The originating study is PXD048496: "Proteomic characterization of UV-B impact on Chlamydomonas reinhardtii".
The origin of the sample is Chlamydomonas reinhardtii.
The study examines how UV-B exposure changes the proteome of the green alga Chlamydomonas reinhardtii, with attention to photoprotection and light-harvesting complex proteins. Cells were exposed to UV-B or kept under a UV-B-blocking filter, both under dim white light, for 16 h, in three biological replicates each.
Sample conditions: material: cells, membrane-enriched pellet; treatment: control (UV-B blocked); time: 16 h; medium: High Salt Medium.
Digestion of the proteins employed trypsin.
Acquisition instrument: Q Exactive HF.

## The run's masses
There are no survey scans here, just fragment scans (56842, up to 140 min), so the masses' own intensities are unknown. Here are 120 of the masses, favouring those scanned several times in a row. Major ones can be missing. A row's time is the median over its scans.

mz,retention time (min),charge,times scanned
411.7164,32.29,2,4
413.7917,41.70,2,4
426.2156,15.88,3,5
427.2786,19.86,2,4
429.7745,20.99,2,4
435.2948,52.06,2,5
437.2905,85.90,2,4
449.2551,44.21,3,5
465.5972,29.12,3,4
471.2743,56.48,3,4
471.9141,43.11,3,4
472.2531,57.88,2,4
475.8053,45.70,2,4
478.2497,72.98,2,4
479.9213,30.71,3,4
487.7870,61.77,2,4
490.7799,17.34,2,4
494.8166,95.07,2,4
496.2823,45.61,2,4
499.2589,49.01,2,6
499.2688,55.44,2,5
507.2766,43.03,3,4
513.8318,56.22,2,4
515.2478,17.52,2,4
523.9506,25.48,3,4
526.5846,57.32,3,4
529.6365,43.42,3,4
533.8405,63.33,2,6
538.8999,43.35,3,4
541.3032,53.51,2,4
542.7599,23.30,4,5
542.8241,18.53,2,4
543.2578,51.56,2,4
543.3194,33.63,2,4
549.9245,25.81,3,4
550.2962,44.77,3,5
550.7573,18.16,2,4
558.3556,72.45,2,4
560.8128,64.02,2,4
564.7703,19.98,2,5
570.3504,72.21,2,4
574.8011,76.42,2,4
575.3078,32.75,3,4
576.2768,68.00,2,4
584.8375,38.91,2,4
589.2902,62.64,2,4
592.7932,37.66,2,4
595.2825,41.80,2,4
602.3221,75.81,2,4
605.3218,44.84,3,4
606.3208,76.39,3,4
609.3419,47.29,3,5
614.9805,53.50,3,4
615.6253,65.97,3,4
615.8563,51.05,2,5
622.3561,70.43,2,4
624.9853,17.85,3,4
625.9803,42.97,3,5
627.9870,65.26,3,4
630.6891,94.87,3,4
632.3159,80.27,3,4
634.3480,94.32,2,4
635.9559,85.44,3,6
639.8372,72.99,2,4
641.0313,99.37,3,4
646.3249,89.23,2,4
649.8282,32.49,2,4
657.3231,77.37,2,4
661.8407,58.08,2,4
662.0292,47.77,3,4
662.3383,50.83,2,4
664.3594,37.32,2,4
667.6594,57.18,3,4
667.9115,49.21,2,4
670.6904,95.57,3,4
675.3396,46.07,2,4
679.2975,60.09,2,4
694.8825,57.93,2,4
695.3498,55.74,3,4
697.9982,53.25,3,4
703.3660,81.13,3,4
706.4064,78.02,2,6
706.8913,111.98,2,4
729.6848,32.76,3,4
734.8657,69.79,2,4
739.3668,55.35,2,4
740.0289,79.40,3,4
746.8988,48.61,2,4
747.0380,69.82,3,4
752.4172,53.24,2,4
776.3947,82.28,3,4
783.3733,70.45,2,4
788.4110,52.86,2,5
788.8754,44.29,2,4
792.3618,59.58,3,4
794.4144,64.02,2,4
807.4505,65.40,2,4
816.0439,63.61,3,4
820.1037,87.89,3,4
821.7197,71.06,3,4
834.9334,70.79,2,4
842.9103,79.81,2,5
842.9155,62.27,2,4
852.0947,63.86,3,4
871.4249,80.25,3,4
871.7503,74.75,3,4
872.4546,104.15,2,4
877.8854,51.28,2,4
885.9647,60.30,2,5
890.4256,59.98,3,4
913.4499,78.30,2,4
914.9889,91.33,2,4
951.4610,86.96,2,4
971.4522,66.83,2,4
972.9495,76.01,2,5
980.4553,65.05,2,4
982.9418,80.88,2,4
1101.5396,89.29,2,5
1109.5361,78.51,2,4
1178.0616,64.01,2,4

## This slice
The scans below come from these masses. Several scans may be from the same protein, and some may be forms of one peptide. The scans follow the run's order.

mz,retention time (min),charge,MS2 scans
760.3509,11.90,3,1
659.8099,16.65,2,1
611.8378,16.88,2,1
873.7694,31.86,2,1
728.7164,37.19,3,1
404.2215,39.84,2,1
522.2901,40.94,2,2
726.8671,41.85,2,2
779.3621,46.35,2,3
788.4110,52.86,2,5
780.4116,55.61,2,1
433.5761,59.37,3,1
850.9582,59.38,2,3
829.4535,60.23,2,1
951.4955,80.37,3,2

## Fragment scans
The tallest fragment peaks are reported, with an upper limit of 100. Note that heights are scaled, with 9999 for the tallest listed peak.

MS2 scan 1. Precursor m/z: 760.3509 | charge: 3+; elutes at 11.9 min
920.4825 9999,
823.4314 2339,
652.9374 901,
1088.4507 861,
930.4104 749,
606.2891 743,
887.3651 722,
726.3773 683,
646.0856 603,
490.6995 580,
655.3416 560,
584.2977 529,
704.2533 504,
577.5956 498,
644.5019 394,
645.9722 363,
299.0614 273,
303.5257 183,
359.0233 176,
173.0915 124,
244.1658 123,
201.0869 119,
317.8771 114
Sequence: AEGEDKDAAGASDAAPPAAGPDAPK, fairly confident, 90%
What each peak is: {"244.17": "y2", "584.30": "y6", "655.34": "y7", "726.38": "y8", "823.43": "y9", "920.48": "y10", "201.09": "b2", "887.37": "b9", "173.09": "a2"}

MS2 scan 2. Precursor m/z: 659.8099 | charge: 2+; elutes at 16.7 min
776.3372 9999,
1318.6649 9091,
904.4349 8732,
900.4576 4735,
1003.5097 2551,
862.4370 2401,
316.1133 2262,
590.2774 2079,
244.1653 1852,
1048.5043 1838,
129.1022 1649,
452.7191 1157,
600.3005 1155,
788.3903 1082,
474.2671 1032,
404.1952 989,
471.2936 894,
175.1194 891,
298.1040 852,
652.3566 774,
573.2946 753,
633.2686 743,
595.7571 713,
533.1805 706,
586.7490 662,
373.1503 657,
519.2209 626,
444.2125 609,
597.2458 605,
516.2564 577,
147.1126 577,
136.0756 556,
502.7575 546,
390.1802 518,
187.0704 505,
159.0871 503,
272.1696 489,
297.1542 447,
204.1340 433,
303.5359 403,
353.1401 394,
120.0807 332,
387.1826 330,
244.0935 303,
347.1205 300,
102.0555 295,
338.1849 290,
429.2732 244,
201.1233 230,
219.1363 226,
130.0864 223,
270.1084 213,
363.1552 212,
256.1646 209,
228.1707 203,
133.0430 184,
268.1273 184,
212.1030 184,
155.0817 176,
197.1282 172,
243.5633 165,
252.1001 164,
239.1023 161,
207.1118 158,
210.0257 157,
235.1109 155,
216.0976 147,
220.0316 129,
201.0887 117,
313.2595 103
Sequence: [+27.9949]-TGEVKGEWC[+57.0215]PK, fairly confident, 85%; alternatively other, doubtful, 15%
What each peak is: {"147.11": "y1", "244.17": "y2", "404.20": "y3", "590.28": "y4", "776.34": "y6", "904.43": "y7", "452.72": "y7^2", "1003.51": "y8", "187.07": "b2", "316.11": "b3", "600.30": "b6", "586.75": "b10^2", "129.10": "y1-H2O", "130.09": "y1-NH3", "444.21": "y7-NH3^2", "298.10": "b3-H2O", "102.06": "a1", "228.17": "internal VK", "373.15": "internal GEW", "533.18": "internal GEWC[+57.0215]", "133.04": "imm. C(cam)"}

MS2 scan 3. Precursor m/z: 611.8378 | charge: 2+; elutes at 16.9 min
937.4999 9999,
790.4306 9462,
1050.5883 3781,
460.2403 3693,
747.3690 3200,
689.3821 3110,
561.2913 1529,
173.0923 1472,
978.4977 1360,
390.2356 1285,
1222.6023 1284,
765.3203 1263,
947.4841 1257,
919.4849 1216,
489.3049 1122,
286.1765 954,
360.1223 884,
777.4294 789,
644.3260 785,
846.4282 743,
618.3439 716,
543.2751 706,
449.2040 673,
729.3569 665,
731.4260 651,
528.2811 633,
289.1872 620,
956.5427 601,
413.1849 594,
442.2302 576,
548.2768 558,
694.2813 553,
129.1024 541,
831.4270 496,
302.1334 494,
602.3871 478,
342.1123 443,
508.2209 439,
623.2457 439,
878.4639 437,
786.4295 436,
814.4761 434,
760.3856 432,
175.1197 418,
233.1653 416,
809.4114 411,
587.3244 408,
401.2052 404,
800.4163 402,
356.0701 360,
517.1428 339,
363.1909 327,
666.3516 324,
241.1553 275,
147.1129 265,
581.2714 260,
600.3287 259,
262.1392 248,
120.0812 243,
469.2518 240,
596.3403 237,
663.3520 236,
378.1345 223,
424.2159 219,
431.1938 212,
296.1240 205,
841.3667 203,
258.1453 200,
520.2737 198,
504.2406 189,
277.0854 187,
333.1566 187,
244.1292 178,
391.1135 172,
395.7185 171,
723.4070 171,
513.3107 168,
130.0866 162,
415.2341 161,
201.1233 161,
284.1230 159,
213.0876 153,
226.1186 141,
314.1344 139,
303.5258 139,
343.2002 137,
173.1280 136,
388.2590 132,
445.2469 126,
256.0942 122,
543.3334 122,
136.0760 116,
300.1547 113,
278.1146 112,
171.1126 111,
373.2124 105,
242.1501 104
Sequence: TALFTAEVKDK, confident, 99%
What each peak is: {"147.11": "y1", "262.14": "y2", "390.24": "y3", "489.30": "y4", "618.34": "y5", "689.38": "y6", "790.43": "y7", "395.72": "y7^2", "937.50": "y8", "469.25": "y8^2", "1050.59": "y9", "173.09": "b2", "286.18": "b3", "129.10": "y1-H2O", "130.09": "y1-NH3", "244.13": "y2-H2O", "373.21": "y3-NH3", "600.33": "y5-H2O", "919.48": "y8-H2O", "415.23": "b4-H2O", "587.32": "b6-H2O", "284.12": "internal TAE-H2O", "300.15": "internal AEV", "302.13": "internal TAE", "343.20": "internal VKD", "401.21": "internal TAEV", "449.20": "internal FTAE", "120.08": "imm. F"}
Apparently also in the isolation window: EM[+15.9949]TVWTPSEK/2 at m/z 612.28, with b2 277.09, y3 363.19, b3 378.13, y4 460.24, y5 561.29, y6 747.37, y8 947.48

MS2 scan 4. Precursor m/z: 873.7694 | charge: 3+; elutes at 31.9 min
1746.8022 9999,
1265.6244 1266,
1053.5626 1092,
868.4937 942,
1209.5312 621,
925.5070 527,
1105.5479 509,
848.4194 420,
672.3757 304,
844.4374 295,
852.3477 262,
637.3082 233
Sequence: GPSPSGGAAGAAGAAEVEGAGAGPVAAGGGLAR via the M+1 peak, tentative, 60%; alternatively other, tentative, 40%
What each peak is: {"672.38": "y8", "868.49": "y10", "925.51": "y11", "1053.56": "y13", "1209.53": "b16"}

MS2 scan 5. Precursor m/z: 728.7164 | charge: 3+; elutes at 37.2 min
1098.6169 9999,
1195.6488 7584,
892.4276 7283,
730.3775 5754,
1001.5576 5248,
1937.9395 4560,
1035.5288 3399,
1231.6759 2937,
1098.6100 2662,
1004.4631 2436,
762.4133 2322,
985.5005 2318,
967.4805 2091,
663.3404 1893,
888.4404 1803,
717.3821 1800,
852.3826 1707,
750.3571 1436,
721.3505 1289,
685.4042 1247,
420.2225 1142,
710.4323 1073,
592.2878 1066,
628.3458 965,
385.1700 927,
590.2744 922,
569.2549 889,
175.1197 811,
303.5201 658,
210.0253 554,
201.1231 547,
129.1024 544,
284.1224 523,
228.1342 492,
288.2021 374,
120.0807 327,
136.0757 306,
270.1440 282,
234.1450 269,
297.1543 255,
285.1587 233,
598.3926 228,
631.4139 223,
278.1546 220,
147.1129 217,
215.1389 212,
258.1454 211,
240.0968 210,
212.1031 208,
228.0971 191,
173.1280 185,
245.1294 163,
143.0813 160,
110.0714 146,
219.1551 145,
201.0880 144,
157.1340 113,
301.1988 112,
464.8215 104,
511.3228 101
Sequence: AASAPSHAGAAPPPPLSLSSELR, fairly confident, 85%; alternatively other, doubtful, 15%
What each peak is: {"175.12": "y1", "288.20": "y2", "1001.56": "y9", "1098.62": "y10", "1195.65": "y11", "143.08": "b2", "750.36": "b9", "892.43": "b11", "592.29": "b14^2", "212.10": "b3-H2O", "297.15": "internal GAAP", "110.07": "imm. H"}

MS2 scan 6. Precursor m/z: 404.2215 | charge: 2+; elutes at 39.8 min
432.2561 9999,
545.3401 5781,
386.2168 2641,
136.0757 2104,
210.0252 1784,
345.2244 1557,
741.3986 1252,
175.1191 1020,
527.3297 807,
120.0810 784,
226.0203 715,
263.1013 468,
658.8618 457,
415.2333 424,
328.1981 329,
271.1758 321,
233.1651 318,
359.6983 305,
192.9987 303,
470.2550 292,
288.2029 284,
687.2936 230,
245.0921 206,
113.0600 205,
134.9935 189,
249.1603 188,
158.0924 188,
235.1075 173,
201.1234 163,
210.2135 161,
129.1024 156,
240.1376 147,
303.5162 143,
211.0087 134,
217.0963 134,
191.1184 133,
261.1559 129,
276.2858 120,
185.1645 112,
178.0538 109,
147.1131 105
Sequence: FLDSAVR, doubtful, 25%; alternatively other, leaning, 75%
What each peak is: {"175.12": "y1", "345.22": "y3", "432.26": "y4", "261.16": "b2", "158.09": "y1-NH3", "328.20": "y3-NH3", "415.23": "y4-NH3", "233.17": "a2", "120.08": "imm. F"}

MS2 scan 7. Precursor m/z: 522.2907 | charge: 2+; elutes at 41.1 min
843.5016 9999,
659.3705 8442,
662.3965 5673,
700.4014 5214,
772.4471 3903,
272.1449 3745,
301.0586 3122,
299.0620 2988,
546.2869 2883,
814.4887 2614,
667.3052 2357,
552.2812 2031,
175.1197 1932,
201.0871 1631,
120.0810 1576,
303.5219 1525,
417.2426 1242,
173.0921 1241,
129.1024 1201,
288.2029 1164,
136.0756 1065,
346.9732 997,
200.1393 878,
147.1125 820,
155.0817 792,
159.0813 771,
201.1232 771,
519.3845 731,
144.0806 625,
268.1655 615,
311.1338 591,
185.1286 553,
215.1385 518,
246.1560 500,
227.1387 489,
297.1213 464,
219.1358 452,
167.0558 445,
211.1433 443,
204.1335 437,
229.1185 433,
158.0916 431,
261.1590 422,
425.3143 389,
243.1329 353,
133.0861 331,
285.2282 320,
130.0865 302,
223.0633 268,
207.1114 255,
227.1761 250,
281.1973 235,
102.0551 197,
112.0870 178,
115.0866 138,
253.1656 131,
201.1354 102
Sequence: AEALLEELR, confident, 99%
What each peak is: {"175.12": "y1", "288.20": "y2", "417.24": "y3", "546.29": "y4", "659.37": "y5", "772.45": "y6", "843.50": "y7", "201.09": "b2", "158.09": "y1-NH3", "173.09": "a2", "102.06": "imm. E", "112.09": "imm. R-NH3"}

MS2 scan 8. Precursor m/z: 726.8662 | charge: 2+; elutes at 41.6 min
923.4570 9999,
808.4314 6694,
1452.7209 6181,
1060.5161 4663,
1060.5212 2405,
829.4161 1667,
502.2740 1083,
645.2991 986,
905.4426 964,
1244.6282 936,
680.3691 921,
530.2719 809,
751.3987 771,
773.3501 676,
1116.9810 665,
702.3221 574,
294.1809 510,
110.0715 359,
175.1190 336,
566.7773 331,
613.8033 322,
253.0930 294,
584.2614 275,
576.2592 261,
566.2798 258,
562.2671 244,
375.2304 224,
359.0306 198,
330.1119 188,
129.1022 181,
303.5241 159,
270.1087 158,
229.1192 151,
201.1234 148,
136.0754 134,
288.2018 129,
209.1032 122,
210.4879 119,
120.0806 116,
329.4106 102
Sequence: [-17.0265]-QPLAHDGAGTFSLR, confident, 99%
What each peak is: {"175.12": "y1", "288.20": "y2", "375.23": "y3", "680.37": "y6", "751.40": "y7", "808.43": "y8", "923.46": "y9", "1060.52": "y10", "566.28": "y11^2", "1244.63": "y12", "530.27": "b5", "645.30": "b6", "702.32": "b7", "773.35": "b8", "905.44": "y9-H2O", "294.18": "a3", "502.27": "a5", "1452.72": "prec", "201.12": "internal SL", "209.10": "internal AH", "253.09": "internal HD", "110.07": "imm. H", "120.08": "imm. F", "566.78": "y11^2 isotope"}

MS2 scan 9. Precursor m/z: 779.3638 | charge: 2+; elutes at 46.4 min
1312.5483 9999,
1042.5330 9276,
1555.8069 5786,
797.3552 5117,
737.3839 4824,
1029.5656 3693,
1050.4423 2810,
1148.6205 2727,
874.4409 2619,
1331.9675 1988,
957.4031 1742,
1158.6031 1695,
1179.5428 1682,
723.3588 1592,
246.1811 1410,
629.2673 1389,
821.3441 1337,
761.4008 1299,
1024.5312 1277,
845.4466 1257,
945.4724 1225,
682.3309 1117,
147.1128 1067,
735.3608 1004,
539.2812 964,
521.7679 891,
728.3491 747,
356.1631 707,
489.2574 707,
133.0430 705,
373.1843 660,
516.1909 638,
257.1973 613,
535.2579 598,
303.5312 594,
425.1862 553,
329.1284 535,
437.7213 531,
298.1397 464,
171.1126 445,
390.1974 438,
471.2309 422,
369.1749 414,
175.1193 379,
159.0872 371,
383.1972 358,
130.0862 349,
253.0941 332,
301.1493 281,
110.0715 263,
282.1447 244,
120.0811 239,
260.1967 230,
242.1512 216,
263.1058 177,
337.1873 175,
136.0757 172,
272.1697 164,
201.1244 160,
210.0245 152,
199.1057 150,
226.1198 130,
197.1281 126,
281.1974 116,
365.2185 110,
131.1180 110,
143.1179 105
Sequence: C[+39.9949]VIC[+57.0215]PAHGTAFDVK, leaning, 70%; alternatively other, doubtful, 30%
What each peak is: {"147.11": "y1", "246.18": "y2", "737.38": "y7", "874.44": "y8", "437.72": "y8^2", "945.47": "y9", "1042.53": "y10", "521.77": "y10^2", "356.16": "b3", "516.19": "b4", "821.34": "b7", "1050.44": "b10", "1312.55": "b12", "130.09": "y1-NH3", "1024.53": "y10-H2O", "329.13": "internal C[+57.0215]PA", "535.26": "internal PAHGTA", "110.07": "imm. H", "120.08": "imm. F", "133.04": "imm. C(cam)"}

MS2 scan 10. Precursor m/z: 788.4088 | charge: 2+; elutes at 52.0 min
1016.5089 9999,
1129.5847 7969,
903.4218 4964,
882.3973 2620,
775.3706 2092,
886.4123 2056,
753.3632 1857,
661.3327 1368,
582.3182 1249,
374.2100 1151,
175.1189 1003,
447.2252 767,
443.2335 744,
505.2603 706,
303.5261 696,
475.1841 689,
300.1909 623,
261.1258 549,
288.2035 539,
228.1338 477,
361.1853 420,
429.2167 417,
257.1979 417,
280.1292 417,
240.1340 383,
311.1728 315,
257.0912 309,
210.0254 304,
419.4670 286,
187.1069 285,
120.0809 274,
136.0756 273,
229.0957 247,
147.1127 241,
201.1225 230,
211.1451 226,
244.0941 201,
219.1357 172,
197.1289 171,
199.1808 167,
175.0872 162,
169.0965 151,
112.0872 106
Sequence: SVLM[+15.9949]LLQNANTAER, confident, 99%
What each peak is: {"175.12": "y1", "661.33": "y6", "775.37": "y7", "903.42": "y8", "1016.51": "y9", "1129.58": "y10", "187.11": "b2", "300.19": "b3", "447.23": "b4", "886.41": "y8-NH3", "169.10": "b2-H2O", "429.22": "b4-H2O", "261.13": "internal LM[+15.9949]", "374.21": "internal LM[+15.9949]L", "112.09": "imm. R-NH3"}

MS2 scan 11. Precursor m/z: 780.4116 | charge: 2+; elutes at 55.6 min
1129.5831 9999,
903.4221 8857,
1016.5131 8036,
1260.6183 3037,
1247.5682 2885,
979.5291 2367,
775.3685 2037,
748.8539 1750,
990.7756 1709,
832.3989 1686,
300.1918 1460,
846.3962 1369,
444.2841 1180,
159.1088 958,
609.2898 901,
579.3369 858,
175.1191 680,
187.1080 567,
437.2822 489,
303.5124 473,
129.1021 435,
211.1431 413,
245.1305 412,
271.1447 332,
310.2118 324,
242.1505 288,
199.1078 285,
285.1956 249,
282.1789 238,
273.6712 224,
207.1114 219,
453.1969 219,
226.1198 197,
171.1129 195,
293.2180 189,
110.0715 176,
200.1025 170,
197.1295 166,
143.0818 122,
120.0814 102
Compared with scan 10, the neutral mass is about 15.99 Da lighter. The peaks in common include scan 10's b2, b3, y1, y7, y8, y9 and y10.
Sequence: SVLMLLQNANTAER, confident, 99%
What each peak is: {"175.12": "y1", "775.37": "y7", "903.42": "y8", "1016.51": "y9", "1129.58": "y10", "187.11": "b2", "300.19": "b3", "282.18": "b3-H2O", "242.15": "internal LQ", "245.13": "internal LM"}

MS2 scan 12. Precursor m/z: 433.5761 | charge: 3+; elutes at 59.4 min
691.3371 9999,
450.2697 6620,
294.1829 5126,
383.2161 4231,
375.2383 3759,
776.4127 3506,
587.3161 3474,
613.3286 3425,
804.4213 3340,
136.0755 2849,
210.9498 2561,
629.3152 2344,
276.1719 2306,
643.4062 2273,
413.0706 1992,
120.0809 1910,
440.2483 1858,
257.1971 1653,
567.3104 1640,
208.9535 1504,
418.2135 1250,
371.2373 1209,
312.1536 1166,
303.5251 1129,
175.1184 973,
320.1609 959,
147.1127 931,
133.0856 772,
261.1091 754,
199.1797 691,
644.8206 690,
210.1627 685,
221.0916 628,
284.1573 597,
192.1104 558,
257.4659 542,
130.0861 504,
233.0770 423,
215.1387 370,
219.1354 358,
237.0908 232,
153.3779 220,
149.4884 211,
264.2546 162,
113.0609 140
Sequence: FKVPDVYGVFK, confident, 99%
What each peak is: {"147.11": "y1", "294.18": "y2", "450.27": "y4", "613.33": "y5", "276.17": "b2", "375.24": "b3", "587.32": "b5", "130.09": "y1-NH3", "312.15": "internal VPD", "320.16": "internal VYG", "440.25": "internal KVPD", "120.08": "imm. F", "136.08": "imm. Y"}

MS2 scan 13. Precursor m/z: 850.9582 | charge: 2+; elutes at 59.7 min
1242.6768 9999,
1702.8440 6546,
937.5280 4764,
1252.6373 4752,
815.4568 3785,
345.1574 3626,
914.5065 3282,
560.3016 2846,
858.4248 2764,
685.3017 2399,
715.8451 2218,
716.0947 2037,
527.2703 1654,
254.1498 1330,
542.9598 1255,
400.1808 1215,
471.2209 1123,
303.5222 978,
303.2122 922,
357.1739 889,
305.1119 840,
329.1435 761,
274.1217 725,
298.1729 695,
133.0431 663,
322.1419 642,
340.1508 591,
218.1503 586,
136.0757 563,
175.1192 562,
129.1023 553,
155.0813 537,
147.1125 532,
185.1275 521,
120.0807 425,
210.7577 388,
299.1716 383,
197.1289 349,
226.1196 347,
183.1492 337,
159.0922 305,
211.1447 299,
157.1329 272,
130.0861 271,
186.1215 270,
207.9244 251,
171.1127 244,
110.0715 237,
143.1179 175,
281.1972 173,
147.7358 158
Sequence: IAC[+57.0215]IVNDVAAINIDAK via the M+1 peak, fairly confident, 90%
What each peak is: {"147.11": "y1", "218.15": "y2", "560.30": "y5", "815.46": "y8", "1242.68": "y12", "185.13": "b2", "345.16": "b3", "129.10": "y1-H2O", "130.09": "y1-NH3", "157.13": "a2", "299.17": "internal AIN", "329.14": "internal VND", "357.17": "internal DVAA", "400.18": "internal NDVA", "133.04": "imm. C(cam)"}

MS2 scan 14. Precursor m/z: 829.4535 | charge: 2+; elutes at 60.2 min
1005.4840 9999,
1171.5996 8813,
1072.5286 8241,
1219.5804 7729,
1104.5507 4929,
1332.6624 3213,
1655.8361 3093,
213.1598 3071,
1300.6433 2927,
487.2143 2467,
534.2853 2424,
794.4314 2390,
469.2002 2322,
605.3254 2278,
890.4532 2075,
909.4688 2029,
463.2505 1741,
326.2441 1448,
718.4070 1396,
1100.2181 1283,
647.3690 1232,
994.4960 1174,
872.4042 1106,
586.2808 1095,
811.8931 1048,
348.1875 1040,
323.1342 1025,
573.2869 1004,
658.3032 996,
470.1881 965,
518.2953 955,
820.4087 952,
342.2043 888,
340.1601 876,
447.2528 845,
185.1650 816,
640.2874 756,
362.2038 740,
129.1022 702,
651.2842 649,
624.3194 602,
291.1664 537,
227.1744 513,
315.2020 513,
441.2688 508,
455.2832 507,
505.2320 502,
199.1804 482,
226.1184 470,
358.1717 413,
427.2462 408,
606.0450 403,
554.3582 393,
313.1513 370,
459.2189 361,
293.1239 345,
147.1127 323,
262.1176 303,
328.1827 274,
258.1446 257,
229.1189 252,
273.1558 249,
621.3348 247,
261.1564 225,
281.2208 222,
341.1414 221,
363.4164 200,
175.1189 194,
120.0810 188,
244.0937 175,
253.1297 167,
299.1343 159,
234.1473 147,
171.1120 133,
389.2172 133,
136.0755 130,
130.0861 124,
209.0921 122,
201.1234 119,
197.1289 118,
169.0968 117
Sequence: VLLLDVN[+0.9840]GDISAVSNK, confident, 99%
What each peak is: {"147.11": "y1", "261.16": "y2", "348.19": "y3", "447.25": "y4", "518.30": "y5", "605.33": "y6", "718.41": "y7", "890.45": "y9", "1005.48": "y10", "1104.55": "y11", "1219.58": "y12", "1332.66": "y13", "213.16": "b2", "326.24": "b3", "554.36": "b5", "129.10": "y1-H2O", "130.09": "y1-NH3", "185.17": "a2", "258.14": "internal SAV", "342.20": "internal LLD", "441.27": "internal LLDV", "455.28": "internal LLLD"}

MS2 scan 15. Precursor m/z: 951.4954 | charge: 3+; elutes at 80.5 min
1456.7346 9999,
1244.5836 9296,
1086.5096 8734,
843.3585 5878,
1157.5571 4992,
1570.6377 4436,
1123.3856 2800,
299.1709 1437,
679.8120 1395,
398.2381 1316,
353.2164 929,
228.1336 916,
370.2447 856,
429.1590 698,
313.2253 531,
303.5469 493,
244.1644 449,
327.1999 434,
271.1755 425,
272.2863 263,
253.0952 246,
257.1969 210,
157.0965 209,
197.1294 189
Sequence: GVAAVVSPDSELATVVLSAPATAYSHDPK, fairly confident, 90%
What each peak is: {"244.16": "y2", "1086.51": "y10", "1157.56": "y11", "1244.58": "y12", "1456.73": "y14", "157.10": "b2", "228.13": "b3", "299.17": "b4", "398.24": "b5", "271.18": "a4", "370.24": "a5", "429.16": "internal PDSE"}

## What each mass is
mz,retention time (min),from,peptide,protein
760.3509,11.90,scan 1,AEGEDKDAAGASDAAPPAAGPDAPK,MI domain-containing protein (A0A2K3DML4)
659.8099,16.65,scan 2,[+27.9949]-TGEVKGEWC[+57.0215]PK,Uncharacterized protein (A8I9I9)
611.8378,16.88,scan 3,TALFTAEVKDK,Uncharacterized protein (A8I9I9)
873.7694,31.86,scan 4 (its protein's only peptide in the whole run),GPSPSGGAAGAAGAAEVEGAGAGPVAAGGGLAR via the M+1 peak (uncertain),"Uncharacterized protein (A0A2K3E0M1), if the peptide is right (rests on one peptide)"
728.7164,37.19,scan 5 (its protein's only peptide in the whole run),AASAPSHAGAAPPPPLSLSSELR,Uncharacterized protein (A0A2K3E0M1) (rests on one peptide)
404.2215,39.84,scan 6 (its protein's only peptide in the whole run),FLDSAVR (only a guess),"Uncharacterized protein (A0A2K3E390), if the peptide is right (rests on one peptide)"
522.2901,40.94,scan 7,AEALLEELR,oligopeptidase A (A0A2K3CZT0)
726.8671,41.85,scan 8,[-17.0265]-QPLAHDGAGTFSLR,Dolichyl-diphosphooligosaccharide--protein glycosyltransferase 48 kDa subunit (A0A2K3CXI7)
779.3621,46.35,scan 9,C[+39.9949]VIC[+57.0215]PAHGTAFDVK (uncertain),"Uncharacterized protein (A8I9I9), if the peptide is right"
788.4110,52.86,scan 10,SVLM[+15.9949]LLQNANTAER,Dolichyl-diphosphooligosaccharide--protein glycosyltransferase 48 kDa subunit (A0A2K3CXI7)
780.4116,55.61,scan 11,SVLMLLQNANTAER,Dolichyl-diphosphooligosaccharide--protein glycosyltransferase 48 kDa subunit (A0A2K3CXI7)
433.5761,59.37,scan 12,FKVPDVYGVFK,Dolichyl-diphosphooligosaccharide--protein glycosyltransferase 48 kDa subunit (A0A2K3CXI7)
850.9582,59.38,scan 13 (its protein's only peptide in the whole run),IAC[+57.0215]IVNDVAAINIDAK via the M+1 peak,CobW/HypB/UreG nucleotide-binding domain-containing protein (A0A2K3DFB7) (rests on one peptide)
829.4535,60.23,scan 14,VLLLDVN[+0.9840]GDISAVSNK,Uncharacterized protein (A8I9I9)
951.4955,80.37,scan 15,GVAAVVSPDSELATVVLSAPATAYSHDPK,Dolichyl-diphosphooligosaccharide--protein glycosyltransferase 48 kDa subunit (A0A2K3CXI7)

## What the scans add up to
- Scans 2, 3 and 14: 3 peptides of Uncharacterized protein (CHLRE_02g093650v5, A8I9I9). These scans cover residues 50-65, 77-87 and 102-112 of its 145 residues. Scan 9 may belong here too.
- Scans 8, 10, 11, 12 and 15: 4 peptides of Dolichyl-diphosphooligosaccharide--protein glycosyltransferase 48 kDa subunit (CHLRE_14g614100v5, A0A2K3CXI7). These scans cover residues 23-36, 175-203 and 339-363 of its 424 residues.